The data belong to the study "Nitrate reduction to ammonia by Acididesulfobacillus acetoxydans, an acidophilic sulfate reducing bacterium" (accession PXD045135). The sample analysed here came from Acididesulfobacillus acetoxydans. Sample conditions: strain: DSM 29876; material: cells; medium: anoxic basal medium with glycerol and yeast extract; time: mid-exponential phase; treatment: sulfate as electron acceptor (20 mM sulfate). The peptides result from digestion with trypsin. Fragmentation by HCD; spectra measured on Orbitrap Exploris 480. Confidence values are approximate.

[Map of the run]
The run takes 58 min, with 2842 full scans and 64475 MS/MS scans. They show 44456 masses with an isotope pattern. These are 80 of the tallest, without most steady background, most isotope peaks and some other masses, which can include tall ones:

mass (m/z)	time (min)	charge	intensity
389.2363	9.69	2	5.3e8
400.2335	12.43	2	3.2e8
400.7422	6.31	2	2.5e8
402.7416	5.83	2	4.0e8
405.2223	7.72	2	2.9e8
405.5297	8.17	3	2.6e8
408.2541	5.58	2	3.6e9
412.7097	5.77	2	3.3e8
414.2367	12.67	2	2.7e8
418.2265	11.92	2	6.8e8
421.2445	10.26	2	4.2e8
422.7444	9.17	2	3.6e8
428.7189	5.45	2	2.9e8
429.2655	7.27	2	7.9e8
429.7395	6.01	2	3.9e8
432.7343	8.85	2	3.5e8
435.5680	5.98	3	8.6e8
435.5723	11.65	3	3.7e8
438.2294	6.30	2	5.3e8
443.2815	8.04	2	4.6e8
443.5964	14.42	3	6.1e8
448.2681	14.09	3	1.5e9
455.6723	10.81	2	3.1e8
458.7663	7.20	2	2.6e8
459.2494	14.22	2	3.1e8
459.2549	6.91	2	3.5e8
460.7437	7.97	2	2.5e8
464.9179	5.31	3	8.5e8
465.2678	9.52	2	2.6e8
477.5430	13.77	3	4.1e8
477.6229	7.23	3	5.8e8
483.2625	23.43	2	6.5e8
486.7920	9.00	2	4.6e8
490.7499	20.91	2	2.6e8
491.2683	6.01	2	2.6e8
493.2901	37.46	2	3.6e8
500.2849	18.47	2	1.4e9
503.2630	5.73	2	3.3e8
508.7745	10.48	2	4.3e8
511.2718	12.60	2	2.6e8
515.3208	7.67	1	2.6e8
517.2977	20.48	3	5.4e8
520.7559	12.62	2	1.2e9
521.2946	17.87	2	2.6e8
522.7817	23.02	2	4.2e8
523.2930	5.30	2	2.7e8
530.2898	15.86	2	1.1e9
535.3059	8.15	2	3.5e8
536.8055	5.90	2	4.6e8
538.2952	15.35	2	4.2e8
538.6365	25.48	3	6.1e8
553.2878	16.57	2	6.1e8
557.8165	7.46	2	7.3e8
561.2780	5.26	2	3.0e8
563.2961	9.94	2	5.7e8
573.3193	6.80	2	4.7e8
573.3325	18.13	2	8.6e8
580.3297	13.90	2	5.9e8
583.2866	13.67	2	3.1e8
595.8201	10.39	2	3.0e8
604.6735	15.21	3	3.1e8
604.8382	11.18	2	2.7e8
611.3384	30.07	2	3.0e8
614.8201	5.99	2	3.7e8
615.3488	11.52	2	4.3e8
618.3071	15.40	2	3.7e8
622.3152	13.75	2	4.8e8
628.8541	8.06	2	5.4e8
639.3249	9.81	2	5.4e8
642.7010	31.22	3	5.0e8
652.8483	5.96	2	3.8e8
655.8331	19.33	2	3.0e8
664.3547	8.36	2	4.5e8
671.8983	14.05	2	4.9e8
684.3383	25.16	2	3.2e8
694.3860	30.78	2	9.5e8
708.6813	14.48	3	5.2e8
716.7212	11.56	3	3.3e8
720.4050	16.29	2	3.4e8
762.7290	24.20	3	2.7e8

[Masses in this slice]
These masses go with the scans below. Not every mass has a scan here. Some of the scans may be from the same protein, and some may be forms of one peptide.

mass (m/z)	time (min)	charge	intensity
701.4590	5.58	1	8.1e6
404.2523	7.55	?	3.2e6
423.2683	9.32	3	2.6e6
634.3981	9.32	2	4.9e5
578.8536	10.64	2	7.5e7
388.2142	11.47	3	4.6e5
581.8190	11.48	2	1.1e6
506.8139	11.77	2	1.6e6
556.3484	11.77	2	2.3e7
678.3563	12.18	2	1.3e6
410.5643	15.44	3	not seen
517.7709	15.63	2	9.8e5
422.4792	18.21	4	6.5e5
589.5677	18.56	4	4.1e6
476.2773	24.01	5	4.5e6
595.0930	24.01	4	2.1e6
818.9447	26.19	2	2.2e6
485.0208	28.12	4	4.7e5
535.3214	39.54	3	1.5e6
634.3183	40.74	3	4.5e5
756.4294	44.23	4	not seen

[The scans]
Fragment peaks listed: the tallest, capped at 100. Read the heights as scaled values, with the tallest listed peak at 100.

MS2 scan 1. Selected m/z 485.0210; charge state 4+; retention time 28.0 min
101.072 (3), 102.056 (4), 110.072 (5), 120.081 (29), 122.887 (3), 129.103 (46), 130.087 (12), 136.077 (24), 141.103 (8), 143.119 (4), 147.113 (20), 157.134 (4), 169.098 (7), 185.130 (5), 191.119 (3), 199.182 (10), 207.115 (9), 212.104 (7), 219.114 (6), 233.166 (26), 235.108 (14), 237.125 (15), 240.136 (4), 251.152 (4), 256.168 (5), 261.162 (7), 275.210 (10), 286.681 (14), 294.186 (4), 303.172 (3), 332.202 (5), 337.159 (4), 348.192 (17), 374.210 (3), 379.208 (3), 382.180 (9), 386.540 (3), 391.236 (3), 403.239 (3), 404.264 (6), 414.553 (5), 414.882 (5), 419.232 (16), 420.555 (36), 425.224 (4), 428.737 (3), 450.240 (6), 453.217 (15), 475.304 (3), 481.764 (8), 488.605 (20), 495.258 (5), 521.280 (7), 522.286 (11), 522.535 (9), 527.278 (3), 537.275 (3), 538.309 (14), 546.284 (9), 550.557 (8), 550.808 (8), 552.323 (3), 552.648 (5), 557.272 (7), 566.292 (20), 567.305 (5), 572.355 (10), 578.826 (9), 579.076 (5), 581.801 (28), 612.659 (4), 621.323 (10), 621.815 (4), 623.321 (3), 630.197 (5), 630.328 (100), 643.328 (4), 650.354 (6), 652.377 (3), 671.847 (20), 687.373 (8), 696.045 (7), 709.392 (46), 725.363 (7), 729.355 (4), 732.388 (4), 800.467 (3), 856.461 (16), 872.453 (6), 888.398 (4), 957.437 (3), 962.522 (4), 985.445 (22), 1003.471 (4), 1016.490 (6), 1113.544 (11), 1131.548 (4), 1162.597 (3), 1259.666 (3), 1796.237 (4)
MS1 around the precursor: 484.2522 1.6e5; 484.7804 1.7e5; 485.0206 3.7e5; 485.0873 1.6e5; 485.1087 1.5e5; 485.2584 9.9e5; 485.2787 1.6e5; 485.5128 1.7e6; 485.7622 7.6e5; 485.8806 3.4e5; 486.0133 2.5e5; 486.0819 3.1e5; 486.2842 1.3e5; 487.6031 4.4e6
Possible sequences:
  TYQEQVFKILDPAKTR | 90%
Protein: Tyrosine--tRNA ligase (tyrS, A0A8S0XV30)
Annotated peaks:
404.264 y3
475.304 y4
572.355 y5
286.681 y5^2
800.467 y7
237.125 a2
101.072 immonium Q
102.056 immonium E
120.081 immonium F
136.077 immonium Y

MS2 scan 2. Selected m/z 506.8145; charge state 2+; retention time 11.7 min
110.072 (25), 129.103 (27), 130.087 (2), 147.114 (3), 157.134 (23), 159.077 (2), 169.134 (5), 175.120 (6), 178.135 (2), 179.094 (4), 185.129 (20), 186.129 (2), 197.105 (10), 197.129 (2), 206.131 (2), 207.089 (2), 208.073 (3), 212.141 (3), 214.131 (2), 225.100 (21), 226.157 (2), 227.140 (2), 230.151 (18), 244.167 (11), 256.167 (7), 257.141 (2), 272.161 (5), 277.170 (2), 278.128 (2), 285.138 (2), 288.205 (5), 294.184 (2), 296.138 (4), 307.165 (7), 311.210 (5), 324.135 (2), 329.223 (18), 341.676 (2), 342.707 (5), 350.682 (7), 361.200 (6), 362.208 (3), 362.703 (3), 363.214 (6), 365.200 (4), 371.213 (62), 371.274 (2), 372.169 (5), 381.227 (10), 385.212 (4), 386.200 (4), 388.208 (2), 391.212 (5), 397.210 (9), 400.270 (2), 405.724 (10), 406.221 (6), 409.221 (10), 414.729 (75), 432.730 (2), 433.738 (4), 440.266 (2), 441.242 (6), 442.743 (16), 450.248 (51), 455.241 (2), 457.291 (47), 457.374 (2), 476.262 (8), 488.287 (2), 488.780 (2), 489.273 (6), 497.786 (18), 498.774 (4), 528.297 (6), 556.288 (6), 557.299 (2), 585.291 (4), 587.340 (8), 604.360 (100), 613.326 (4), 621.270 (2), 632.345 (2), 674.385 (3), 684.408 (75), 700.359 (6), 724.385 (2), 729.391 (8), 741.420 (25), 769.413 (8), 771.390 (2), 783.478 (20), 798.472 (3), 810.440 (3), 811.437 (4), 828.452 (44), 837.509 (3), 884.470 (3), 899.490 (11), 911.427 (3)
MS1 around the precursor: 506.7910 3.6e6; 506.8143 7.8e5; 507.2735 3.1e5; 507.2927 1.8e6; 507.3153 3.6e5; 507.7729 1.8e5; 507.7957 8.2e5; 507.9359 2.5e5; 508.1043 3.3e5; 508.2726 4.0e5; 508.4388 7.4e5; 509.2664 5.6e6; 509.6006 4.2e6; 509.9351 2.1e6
Possible sequences:
  TKVPVAEIR | 99%
Protein: Tyrosine--tRNA ligase (tyrS, A0A8S0XV30)
Annotated peaks:
175.120 y1
288.205 y2
488.287 y4
294.184 y5^2
684.408 y6
342.707 y6^2
783.478 y7
230.151 b2
329.223 b3
363.214 b7^2
212.141 b2-18
311.210 b3-18

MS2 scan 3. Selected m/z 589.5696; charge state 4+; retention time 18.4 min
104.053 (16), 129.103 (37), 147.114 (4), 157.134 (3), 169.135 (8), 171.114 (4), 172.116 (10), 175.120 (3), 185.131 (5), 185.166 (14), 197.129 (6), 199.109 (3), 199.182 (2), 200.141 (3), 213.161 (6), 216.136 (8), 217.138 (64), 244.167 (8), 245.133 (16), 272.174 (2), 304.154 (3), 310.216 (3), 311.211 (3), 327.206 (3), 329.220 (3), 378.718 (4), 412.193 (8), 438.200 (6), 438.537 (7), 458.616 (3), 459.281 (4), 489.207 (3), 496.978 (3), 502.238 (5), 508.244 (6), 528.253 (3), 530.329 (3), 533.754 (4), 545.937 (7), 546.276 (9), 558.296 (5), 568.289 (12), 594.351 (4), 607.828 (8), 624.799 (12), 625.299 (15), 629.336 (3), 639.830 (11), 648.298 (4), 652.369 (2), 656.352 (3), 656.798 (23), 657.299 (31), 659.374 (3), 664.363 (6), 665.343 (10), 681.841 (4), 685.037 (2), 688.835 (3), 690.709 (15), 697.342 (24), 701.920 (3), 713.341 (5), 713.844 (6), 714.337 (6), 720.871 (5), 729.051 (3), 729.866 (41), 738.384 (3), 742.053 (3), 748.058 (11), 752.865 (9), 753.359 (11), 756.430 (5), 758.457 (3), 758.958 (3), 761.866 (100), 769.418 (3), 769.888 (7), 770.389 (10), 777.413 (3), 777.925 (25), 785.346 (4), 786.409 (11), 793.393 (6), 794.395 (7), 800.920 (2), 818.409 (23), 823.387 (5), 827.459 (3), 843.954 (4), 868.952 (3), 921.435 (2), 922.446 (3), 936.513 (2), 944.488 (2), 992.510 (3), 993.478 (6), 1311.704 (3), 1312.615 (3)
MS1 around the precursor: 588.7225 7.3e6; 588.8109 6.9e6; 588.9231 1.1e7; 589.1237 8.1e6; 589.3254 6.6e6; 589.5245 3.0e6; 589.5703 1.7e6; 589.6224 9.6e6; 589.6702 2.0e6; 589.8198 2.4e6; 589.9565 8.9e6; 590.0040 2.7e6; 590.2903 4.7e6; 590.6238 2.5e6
Possible sequences:
  IGDPTGKSETRKPMTPEELLR | 90%
Protein: Tyrosine--tRNA ligase (tyrS, A0A8S0XV30)
Annotated peaks:
175.120 y1
530.329 y4
659.374 y5
756.430 y6
378.718 y6^2
843.954 y14^2
936.513 y16^2
690.709 y18^3
729.051 y19^3
748.058 y20^3
171.114 b2
738.384 b8-18
104.053 immonium M

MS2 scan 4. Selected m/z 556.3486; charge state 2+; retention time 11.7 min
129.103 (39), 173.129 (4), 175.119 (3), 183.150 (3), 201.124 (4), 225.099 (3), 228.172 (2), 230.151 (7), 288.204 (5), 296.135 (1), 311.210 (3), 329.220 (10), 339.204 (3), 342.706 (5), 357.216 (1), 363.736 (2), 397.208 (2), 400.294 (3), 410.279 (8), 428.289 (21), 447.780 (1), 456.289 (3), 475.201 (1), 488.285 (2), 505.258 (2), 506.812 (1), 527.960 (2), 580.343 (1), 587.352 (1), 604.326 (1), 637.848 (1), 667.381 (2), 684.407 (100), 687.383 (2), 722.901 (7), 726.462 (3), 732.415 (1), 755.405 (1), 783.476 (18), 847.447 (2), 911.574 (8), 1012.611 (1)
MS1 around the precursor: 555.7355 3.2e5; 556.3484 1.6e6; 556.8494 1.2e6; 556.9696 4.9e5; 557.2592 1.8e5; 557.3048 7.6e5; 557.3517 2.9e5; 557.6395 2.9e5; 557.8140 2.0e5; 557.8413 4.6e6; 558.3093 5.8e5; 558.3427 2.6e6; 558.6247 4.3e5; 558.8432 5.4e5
Relative to scan 2, the neutral mass is about 99.07 Da heavier. The two peak together, so the shorter may have broken off the longer in the ion source. Shared peaks include that scan's y1, y2, y4, y6, y6^2 and y7. Moved by the same mass: scan 2's b2 to 329.220 (b3 here), b3 to 428.289 (b4 here).
Possible sequences:
  VTKVPVAEIR | 99%
Protein: Tyrosine--tRNA ligase (tyrS, A0A8S0XV30)
Annotated peaks:
175.119 y1
288.204 y2
488.285 y4
587.352 y5
684.407 y6
342.706 y6^2
783.476 y7
911.574 y8
456.289 y8^2
1012.611 y9
506.812 y9^2
201.124 b2
329.220 b3
428.289 b4
667.381 y6-17
447.780 y8-17^2
311.210 b3-18
410.279 b4-18
173.129 a2
400.294 a4
228.172 internal KV
230.151 internal TK
397.208 internal PVAE
Looks chimeric with: SHAVDLAKDKVAMQR, 3+, precursor 556.97. Ions: b2 225.099, b3 296.135, y4 505.258, y5 604.326, y7 847.447

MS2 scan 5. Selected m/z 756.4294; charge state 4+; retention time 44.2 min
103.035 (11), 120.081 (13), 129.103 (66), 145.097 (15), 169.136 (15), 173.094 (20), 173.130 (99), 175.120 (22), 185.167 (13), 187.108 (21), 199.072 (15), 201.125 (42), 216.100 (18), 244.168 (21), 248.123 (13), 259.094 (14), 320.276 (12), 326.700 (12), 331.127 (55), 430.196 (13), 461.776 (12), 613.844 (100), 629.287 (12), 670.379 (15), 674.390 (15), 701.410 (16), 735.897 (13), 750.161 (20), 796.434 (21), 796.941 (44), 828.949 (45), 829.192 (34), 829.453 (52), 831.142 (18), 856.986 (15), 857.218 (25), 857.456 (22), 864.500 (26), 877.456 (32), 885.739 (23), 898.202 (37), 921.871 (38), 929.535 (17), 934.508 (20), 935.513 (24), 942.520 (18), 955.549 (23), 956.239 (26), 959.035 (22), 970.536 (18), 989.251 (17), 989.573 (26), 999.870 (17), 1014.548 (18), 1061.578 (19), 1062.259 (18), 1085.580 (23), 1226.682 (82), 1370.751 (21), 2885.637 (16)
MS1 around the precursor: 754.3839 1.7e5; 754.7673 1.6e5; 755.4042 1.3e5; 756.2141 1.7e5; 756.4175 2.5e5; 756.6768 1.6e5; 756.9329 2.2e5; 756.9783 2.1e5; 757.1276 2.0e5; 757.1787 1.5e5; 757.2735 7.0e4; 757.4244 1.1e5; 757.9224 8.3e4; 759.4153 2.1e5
Possible sequences:
  TVEEQLSILKTGAAEIIPEAELAAKLER | 60%
  other | 40%
Protein: Tyrosine--tRNA ligase (tyrS, A0A8S0XV30), if the peptide is right
Annotated peaks:
175.120 y1
929.535 y8
1226.682 y11
613.844 y11^2
670.379 y12^2
201.125 b2
1370.751 b13
173.130 a2

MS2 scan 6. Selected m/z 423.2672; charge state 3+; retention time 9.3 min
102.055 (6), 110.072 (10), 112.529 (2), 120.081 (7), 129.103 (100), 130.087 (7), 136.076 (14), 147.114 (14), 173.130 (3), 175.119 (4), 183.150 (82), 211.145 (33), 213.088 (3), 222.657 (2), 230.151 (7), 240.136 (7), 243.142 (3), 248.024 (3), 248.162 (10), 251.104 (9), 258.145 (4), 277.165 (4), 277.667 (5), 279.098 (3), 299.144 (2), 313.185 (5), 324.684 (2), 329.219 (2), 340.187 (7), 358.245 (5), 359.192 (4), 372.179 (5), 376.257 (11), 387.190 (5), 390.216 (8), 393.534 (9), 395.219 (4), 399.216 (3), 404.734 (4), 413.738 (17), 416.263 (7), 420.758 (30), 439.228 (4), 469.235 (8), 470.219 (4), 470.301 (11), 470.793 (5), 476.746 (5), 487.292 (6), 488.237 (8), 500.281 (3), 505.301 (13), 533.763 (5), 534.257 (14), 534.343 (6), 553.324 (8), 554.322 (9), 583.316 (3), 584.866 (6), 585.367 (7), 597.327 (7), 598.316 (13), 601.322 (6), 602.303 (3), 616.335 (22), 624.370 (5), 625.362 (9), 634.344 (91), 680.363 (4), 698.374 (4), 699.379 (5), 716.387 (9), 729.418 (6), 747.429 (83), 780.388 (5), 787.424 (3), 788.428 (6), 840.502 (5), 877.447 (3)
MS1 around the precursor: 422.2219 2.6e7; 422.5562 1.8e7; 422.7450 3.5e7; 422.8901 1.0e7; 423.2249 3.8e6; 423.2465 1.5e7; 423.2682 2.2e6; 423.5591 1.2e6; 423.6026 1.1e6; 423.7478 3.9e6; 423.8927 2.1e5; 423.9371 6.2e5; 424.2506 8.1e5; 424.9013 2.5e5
Compared with scan 4, this peptide measures about 156.10 Da heavier. Recurring here: scan 4's b3 and y1. Shifted by that mass, divided by the ion's charge: that scan's y6 to 840.502 (y7 here), y6^2 to 420.758 (y7^2 here), y8^2 to 534.343 (y9^2 here), y9^2 to 584.866 (y10^2 here).
Possible sequences:
  VTKVPVAEIRR | 90%
Protein: Tyrosine--tRNA ligase (tyrS, A0A8S0XV30)
Annotated peaks:
175.119 y1
222.657 y3^2
840.502 y7
420.758 y7^2
534.343 y9^2
584.866 y10^2
329.219 b3
173.130 a2
102.055 immonium E
585.367 y10^2 M+1

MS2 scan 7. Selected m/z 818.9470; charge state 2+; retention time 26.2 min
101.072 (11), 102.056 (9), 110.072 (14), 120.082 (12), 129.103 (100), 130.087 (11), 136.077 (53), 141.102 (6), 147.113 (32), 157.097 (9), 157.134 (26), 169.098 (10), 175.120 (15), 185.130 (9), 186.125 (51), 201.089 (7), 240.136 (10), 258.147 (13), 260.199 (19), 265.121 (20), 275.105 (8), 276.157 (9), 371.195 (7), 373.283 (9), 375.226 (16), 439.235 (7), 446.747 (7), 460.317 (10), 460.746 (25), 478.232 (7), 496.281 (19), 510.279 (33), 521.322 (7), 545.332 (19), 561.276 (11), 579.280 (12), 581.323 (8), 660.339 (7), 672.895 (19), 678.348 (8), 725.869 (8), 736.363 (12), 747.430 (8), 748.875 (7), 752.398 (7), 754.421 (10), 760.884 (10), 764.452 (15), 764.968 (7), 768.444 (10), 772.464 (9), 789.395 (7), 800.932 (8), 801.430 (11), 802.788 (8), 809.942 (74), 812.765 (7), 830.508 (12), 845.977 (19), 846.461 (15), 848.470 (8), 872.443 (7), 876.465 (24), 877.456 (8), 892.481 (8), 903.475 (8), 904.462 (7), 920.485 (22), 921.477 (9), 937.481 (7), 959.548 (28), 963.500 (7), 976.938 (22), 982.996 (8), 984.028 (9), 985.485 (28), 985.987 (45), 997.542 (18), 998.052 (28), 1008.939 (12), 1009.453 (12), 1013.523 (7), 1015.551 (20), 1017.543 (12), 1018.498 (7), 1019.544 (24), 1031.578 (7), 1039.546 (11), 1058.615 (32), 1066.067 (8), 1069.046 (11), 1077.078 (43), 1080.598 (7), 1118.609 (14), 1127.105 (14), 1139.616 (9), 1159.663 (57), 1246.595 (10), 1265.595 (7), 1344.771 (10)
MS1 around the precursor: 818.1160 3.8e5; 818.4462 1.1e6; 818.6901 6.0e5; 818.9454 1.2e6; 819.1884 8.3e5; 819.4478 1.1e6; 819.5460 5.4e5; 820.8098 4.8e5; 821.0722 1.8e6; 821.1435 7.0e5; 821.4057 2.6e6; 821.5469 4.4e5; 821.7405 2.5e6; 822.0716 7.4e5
Possible sequences:
  EYGKTVEEQLSILK | 99%
Protein: Tyrosine--tRNA ligase (tyrS, A0A8S0XV30)
Annotated peaks:
147.113 y1
260.199 y2
373.283 y3
460.317 y4
830.508 y7
959.548 y8
1058.615 y9
1159.663 y10
1344.771 y12
672.895 y12^2
754.421 y13^2
478.232 b4
579.280 b5
678.348 b6
129.103 y1-18
130.087 y1-17
275.105 b2-18
561.276 b5-18
660.339 b6-18
1246.595 b11-18
102.056 a1
265.121 a2
809.942 precursor-18^2
371.195 internal EQL
101.072 immonium Q
136.077 immonium Y

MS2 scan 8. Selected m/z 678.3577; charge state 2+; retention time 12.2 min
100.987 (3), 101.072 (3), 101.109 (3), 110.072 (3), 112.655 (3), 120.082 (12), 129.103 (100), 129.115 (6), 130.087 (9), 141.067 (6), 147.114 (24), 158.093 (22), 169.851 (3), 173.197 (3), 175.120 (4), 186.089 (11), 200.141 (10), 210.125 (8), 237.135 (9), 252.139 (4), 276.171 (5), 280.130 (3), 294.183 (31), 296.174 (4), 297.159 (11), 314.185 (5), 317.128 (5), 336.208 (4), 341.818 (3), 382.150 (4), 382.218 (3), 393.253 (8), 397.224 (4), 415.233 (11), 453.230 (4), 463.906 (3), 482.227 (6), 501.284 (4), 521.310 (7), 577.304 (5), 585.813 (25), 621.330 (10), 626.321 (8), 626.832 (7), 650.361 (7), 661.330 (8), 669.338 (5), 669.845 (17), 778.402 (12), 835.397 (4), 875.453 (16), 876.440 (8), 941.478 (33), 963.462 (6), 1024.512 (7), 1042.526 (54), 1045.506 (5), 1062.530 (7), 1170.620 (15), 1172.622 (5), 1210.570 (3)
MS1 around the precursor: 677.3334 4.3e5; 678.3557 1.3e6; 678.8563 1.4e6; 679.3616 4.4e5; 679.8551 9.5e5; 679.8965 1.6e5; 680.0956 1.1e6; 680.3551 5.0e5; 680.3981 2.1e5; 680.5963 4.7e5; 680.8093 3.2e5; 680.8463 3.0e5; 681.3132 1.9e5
Possible sequences:
  NAKTYQEQVFK | 99%
Protein: Tyrosine--tRNA ligase (tyrS, A0A8S0XV30)
Annotated peaks:
147.114 y1
294.183 y2
393.253 y3
521.310 y4
650.361 y5
778.402 y6
941.478 y7
1042.526 y8
1170.620 y9
585.813 y9^2
621.330 y10^2
186.089 b2
314.185 b3
415.233 b4
835.397 b7
963.462 b8
482.227 b8^2
1062.530 b9
129.103 y1-18
130.087 y1-17
276.171 y2-18
1024.512 y8-18
577.304 y9-17^2
296.174 b3-18
297.159 b3-17
397.224 b4-18
1045.506 b9-17
158.093 a2
669.338 precursor-18^2
669.845 precursor-17^2
200.141 internal AK
101.072 immonium Q
101.109 immonium K
120.082 immonium F

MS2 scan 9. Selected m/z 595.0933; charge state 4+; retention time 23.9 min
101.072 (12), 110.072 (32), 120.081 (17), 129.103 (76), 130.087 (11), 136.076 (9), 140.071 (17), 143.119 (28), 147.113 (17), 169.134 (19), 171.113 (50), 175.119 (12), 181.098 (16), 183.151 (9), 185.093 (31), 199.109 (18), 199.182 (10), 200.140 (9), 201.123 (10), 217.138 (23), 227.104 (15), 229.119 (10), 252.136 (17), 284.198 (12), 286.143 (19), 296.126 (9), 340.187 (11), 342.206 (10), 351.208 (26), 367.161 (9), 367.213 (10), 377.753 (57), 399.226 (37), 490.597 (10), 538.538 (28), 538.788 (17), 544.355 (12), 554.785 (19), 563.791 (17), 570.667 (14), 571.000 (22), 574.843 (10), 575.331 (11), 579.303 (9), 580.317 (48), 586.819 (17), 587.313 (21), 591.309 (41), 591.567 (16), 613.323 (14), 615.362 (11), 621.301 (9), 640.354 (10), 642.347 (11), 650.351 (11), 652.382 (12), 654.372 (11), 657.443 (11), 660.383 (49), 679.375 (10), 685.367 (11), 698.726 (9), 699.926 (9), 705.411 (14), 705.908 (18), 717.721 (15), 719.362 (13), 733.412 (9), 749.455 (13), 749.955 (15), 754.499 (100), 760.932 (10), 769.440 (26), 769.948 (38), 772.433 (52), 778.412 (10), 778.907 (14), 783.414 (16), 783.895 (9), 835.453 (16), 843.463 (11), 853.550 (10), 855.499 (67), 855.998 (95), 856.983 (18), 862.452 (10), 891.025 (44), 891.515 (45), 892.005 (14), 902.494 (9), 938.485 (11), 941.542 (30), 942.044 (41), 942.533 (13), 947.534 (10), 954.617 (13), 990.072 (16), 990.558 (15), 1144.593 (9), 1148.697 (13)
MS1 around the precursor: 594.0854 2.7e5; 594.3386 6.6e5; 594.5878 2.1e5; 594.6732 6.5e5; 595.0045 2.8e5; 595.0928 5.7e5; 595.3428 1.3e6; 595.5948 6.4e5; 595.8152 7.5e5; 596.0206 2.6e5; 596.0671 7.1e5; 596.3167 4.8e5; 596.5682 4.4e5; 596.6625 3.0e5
Possible sequences:
  LGLDPTAPDVHLGHTVPLQKLR | 99%
Protein: Tyrosine--tRNA ligase (tyrS, A0A8S0XV30)
Annotated peaks:
175.119 y1
544.355 y4
657.443 y5
754.499 y6
377.753 y6^2
954.617 y8
1148.697 y10
574.843 y10^2
699.926 y12^2
749.455 y13^2
855.499 y15^2
570.667 y15^3
891.025 y16^2
941.542 y17^2
990.072 y18^2
660.383 y18^3
698.726 y19^3
171.113 b2
284.198 b3
399.226 b4
200.140 y3-17^2
650.351 b7-18
143.119 a2
286.143 internal GLD
101.072 immonium Q
110.072 immonium H
571.000 y15^3 M+1
749.955 y13^2 M+1
855.998 y15^2 M+1
942.044 y17^2 M+1

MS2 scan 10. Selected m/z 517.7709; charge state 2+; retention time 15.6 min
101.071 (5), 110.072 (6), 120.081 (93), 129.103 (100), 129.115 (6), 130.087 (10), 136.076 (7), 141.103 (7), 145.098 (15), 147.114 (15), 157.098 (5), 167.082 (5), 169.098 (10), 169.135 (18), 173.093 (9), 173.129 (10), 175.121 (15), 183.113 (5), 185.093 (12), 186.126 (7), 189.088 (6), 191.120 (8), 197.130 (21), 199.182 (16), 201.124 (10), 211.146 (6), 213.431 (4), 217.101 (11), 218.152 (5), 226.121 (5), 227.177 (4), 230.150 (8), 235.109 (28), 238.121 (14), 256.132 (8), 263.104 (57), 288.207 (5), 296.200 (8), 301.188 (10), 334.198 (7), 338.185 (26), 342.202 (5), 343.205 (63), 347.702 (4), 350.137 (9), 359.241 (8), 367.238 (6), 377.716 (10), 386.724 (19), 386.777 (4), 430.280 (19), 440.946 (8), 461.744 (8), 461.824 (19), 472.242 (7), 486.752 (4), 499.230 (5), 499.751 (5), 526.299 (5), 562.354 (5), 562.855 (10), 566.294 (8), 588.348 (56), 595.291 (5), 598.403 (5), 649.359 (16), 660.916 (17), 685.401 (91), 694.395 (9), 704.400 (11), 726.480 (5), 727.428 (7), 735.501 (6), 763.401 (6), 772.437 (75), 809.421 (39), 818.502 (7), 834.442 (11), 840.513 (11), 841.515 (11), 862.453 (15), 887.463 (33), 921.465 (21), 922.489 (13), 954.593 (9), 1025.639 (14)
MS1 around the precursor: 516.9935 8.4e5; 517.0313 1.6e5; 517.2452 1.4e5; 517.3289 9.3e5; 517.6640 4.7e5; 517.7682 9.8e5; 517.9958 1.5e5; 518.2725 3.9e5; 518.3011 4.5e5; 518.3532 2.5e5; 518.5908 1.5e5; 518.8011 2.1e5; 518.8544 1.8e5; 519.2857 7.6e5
Possible sequences:
  FDSPASAAIR | 99%
Protein: CobQ/CobB/MinD/ParA nucleotide binding domain protein (DEACI_1027, A0A8S0WM81)
Annotated peaks:
175.121 y1
288.207 y2
359.241 y3
430.280 y4
588.348 y6
685.401 y7
343.205 y7^2
772.437 y8
386.724 y8^2
887.463 y9
263.104 b2
350.137 b3
334.198 y7-18^2
377.716 y8-18^2
235.109 a2
141.103 internal PA-28
157.098 internal SP-28
167.082 internal SP-18
169.098 internal PA
185.093 internal SP
238.121 internal SPA-18
256.132 internal SPA
120.081 immonium F
129.115 immonium R

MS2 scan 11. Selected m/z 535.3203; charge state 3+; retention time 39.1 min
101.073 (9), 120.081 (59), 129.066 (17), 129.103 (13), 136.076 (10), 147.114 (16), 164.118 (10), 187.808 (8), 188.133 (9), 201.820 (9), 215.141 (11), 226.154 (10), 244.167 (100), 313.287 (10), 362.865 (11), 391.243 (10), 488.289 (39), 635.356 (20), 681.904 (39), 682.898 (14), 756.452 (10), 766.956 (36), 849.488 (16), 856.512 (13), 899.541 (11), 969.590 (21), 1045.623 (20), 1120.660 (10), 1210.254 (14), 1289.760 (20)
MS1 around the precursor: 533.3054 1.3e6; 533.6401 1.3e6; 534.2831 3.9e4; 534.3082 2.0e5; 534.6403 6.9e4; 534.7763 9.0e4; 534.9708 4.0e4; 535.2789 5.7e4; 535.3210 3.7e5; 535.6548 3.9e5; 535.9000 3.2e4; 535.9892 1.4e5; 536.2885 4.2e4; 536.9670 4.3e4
Possible sequences:
  AGLFRPITLFPFPK | 99%
Protein: Ketoisovalerate oxidoreductase subunit VorB (DEACI_2534, A0A8S0W3Y4)
Annotated peaks:
147.114 y1
244.167 y2
488.289 y4
635.356 y5
849.488 y7
681.904 y11^2
766.956 y13^2
129.066 b2
856.512 b8
969.590 b9
129.103 y1-18
226.154 y2-18
101.073 a2
215.141 internal IT
120.081 immonium F

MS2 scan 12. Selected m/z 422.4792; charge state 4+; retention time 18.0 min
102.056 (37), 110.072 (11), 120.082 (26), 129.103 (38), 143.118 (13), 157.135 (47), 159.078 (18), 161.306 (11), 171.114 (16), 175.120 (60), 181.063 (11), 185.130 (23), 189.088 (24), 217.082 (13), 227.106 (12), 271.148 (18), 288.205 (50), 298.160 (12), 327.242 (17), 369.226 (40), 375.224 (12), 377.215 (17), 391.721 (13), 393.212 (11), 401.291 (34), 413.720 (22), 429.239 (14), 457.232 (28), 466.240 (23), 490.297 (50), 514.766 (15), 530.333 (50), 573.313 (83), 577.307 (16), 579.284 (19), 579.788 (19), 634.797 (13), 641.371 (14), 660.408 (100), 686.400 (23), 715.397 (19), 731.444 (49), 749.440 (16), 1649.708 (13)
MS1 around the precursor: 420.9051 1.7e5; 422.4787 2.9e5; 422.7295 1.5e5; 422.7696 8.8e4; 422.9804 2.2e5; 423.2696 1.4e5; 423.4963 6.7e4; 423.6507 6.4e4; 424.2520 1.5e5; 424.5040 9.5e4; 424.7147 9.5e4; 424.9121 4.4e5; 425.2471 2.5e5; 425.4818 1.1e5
Possible sequences:
  SETRKPMTPEELLR | 99%
Protein: Tyrosine--tRNA ligase (tyrS, A0A8S0XV30)
Annotated peaks:
175.120 y1
288.205 y2
401.291 y3
530.333 y4
429.239 y7^2
217.082 b2
466.240 b8^2
514.766 b9^2
579.284 b10^2
641.371 y5-18
457.232 b8-18^2
634.797 b11-18^2
189.088 a2
102.056 immonium E
579.788 b10^2 M+1

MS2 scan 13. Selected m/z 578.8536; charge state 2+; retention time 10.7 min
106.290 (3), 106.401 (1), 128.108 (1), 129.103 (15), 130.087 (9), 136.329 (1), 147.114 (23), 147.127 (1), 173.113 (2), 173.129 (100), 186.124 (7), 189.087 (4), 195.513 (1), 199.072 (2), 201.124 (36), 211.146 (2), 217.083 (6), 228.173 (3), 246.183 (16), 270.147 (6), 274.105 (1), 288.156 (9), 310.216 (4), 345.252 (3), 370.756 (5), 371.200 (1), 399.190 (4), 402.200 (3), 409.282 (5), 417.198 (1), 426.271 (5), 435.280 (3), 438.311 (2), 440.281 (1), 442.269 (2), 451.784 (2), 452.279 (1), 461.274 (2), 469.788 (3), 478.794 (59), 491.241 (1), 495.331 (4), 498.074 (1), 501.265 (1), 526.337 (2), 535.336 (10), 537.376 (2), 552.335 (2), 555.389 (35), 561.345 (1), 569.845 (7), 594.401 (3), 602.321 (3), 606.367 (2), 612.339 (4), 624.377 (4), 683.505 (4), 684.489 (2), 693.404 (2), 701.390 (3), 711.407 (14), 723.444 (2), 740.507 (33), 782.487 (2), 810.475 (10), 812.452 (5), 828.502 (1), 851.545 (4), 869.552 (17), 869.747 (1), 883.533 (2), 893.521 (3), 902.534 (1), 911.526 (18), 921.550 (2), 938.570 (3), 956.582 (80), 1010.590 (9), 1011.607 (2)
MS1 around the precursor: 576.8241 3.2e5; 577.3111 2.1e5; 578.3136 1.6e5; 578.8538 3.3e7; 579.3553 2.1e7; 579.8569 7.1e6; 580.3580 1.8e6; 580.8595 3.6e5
Possible sequences:
  SLSEGKPLVVK | 99%
Protein: Tyrosine--tRNA ligase (tyrS, A0A8S0XV30)
Annotated peaks:
147.114 y1
246.183 y2
345.252 y3
555.389 y5
740.507 y7
370.756 y7^2
869.552 y8
435.280 y8^2
956.582 y9
478.794 y9^2
535.336 y10^2
201.124 b2
288.156 b3
417.198 b4
602.321 b6
812.452 b8
911.526 b9
1010.590 b10
129.103 y1-18
130.087 y1-17
228.173 y2-18
851.545 y8-18
426.271 y8-18^2
938.570 y9-18
469.788 y9-18^2
526.337 y10-18^2
270.147 b3-18
399.190 b4-18
893.521 b9-18
173.129 a2
883.533 a9
569.845 precursor-18^2
186.124 internal GK
189.087 internal SE-28
199.072 internal SE-18
211.146 internal PL
217.083 internal SE
274.105 internal SEG
310.216 internal PLV
402.200 internal SEGK
409.282 internal PLVV
438.311 internal KPLV

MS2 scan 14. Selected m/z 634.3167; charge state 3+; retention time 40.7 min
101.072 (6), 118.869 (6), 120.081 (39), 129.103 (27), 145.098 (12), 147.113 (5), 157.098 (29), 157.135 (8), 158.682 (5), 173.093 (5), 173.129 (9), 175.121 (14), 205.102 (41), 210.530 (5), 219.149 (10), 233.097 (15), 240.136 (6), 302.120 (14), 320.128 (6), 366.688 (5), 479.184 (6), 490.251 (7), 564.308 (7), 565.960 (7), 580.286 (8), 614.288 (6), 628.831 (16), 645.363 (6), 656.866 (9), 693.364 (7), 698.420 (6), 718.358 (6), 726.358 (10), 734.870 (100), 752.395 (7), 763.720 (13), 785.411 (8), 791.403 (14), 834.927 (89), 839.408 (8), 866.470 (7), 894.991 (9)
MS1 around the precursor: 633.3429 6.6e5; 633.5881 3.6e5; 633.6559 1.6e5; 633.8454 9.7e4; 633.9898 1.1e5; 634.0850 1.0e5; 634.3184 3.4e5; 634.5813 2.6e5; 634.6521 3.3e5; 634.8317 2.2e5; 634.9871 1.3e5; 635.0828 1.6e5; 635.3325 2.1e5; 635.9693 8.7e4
Possible sequences:
  TMSLPDELMIRYFER | 99%
Protein: Tyrosine--tRNA ligase (tyrS, A0A8S0XV30)
Annotated peaks:
175.121 y1
614.288 y4
564.308 y8^2
628.831 y9^2
734.870 y11^2
791.403 y12^2
834.927 y13^2
233.097 b2
320.128 b3
752.395 y5-18
866.470 y6-17
726.358 y11-17^2
302.120 b3-18
205.102 a2
120.081 immonium F

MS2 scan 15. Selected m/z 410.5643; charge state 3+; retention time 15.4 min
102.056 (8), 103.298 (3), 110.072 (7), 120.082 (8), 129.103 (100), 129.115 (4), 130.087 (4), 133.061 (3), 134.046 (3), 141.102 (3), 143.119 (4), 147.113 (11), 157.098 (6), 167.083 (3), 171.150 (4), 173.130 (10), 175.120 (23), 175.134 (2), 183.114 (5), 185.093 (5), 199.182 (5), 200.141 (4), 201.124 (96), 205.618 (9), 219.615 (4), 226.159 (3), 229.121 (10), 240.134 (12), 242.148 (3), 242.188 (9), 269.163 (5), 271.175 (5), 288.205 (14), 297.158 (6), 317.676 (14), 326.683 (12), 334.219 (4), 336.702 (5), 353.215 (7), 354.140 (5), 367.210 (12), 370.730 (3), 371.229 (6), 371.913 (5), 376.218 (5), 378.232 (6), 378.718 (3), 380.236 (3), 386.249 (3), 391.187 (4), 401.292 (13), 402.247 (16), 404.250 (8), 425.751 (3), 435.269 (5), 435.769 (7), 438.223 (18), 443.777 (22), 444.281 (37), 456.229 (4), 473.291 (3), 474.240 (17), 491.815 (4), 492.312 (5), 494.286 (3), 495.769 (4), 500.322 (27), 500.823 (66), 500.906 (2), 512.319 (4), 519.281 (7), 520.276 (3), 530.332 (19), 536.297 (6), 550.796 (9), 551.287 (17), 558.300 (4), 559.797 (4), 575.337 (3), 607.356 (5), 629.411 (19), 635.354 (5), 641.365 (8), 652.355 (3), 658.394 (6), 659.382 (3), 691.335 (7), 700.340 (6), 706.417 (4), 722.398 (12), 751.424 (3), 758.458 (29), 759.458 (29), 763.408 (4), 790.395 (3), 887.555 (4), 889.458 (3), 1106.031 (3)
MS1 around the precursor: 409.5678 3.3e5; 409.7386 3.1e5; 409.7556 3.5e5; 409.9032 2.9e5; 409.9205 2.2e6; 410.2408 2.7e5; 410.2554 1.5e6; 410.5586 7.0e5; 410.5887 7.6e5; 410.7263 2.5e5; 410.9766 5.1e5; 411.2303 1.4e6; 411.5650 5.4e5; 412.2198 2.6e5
Compared with scan 12, this peptide measures about 457.22 Da lighter. Shared peaks include that scan's y1, y2, y3 and y4.
Possible sequences:
  KPM(ox)TPEELLR | 90%
Protein: Tyrosine--tRNA ligase (tyrS, A0A8S0XV30)
Annotated peaks:
175.120 y1
288.205 y2
401.292 y3
530.332 y4
659.382 y5
378.718 y6^2
551.287 y9^2
226.159 b2
474.240 b4
700.340 b6
271.175 y2-17
512.319 y4-18
641.365 y5-18
456.229 b4-18
519.281 b9-18^2
102.056 immonium E
129.115 immonium R
Looks chimeric with: RGSHITVVVGDKKED, 4+, precursor 410.73. Ions: y1 134.046, y3 391.187, b4 438.223, b6 652.355, y6 691.335, b7 751.424, y7 790.395

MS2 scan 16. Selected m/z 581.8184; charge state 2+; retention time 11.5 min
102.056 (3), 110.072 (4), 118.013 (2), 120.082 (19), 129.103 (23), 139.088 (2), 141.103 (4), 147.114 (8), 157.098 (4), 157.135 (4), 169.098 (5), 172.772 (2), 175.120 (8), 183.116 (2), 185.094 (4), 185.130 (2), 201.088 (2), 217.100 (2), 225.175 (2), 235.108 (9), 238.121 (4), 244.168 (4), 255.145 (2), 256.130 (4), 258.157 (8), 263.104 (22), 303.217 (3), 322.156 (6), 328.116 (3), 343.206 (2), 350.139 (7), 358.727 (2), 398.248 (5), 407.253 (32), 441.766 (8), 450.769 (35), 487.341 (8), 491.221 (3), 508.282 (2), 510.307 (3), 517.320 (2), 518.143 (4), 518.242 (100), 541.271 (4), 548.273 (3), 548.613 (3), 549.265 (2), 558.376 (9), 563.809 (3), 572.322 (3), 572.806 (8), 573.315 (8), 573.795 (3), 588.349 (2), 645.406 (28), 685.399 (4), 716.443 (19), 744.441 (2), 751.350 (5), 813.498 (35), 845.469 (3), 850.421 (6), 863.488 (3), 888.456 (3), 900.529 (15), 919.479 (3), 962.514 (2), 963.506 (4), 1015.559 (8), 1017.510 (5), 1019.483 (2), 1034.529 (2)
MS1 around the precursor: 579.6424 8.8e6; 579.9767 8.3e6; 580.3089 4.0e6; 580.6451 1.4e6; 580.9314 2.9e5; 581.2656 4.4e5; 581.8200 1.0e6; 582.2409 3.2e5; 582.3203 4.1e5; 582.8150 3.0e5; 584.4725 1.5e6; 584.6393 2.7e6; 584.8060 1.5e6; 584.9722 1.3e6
Compared with scan 10, this peptide measures about 128.10 Da heavier. The peaks in common include that scan's b2 and b3. Moved by the same mass: scan 10's y1 to 303.217 (y2 here), y3 to 487.341 (y4 here), y4 to 558.376 (y5 here), y6 to 716.443 (y7 here), y7 to 813.498 (y8 here).
Possible sequences:
  FDSPASAAIRK | 99%
Protein: CobQ/CobB/MinD/ParA nucleotide binding domain protein (DEACI_1027, A0A8S0WM81)
Annotated peaks:
147.114 y1
303.217 y2
487.341 y4
558.376 y5
645.406 y6
716.443 y7
358.727 y7^2
813.498 y8
407.253 y8^2
900.529 y9
450.769 y9^2
1015.559 y10
508.282 y10^2
263.104 b2
350.139 b3
129.103 y1-18
398.248 y8-18^2
441.766 y9-18^2
235.108 a2
572.806 precursor-18^2
141.103 internal PA-28
157.098 internal SP-28
157.135 internal AI-28
169.098 internal PA
185.094 internal SP
185.130 internal AI
238.121 internal SPA-18
256.130 internal SPA
120.082 immonium F

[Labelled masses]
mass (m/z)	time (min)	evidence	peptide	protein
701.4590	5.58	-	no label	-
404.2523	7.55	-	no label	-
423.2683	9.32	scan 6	VTKVPVAEIRR	tyrS
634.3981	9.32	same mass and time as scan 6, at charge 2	VTKVPVAEIRR	tyrS
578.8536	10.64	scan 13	SLSEGKPLVVK	tyrS
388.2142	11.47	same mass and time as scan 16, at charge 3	FDSPASAAIRK	CobQ/CobB/MinD/ParA nucleotide binding domain protein (A0A8S0WM81)
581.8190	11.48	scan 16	FDSPASAAIRK	CobQ/CobB/MinD/ParA nucleotide binding domain protein (A0A8S0WM81)
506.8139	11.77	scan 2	TKVPVAEIR	tyrS
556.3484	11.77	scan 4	VTKVPVAEIR	tyrS
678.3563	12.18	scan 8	NAKTYQEQVFK	tyrS
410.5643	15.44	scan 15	KPM(ox)TPEELLR	tyrS
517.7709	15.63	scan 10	FDSPASAAIR	CobQ/CobB/MinD/ParA nucleotide binding domain protein (A0A8S0WM81)
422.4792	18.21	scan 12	SETRKPMTPEELLR	tyrS
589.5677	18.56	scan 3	IGDPTGKSETRKPMTPEELLR	tyrS
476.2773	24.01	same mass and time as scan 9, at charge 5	LGLDPTAPDVHLGHTVPLQKLR	tyrS
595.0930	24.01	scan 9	LGLDPTAPDVHLGHTVPLQKLR	tyrS
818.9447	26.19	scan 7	EYGKTVEEQLSILK	tyrS
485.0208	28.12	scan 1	TYQEQVFKILDPAKTR	tyrS
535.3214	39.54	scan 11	AGLFRPITLFPFPK	Ketoisovalerate oxidoreductase subunit VorB (A0A8S0W3Y4)
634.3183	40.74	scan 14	TMSLPDELMIRYFER	tyrS
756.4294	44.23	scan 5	TVEEQLSILKTGAAEIIPEAELAAKLER (uncertain)	tyrS, if the peptide is right

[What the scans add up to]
- Scans 1, 2, 3, 4, 6, 7, 8, 9, 12, 13, 14 and 15: 12 peptides of Tyrosine--tRNA ligase (tyrS, A0A8S0XV30). These scans cover residues 56-69, 88-120, 140-179 and 309-334 of its 463 residues. Scan 5 may belong here too.
- Scans 10 and 16: 2 peptides of CobQ/CobB/MinD/ParA nucleotide binding domain protein (DEACI_1027, A0A8S0WM81). These scans cover residues 303-313 of its 324 residues.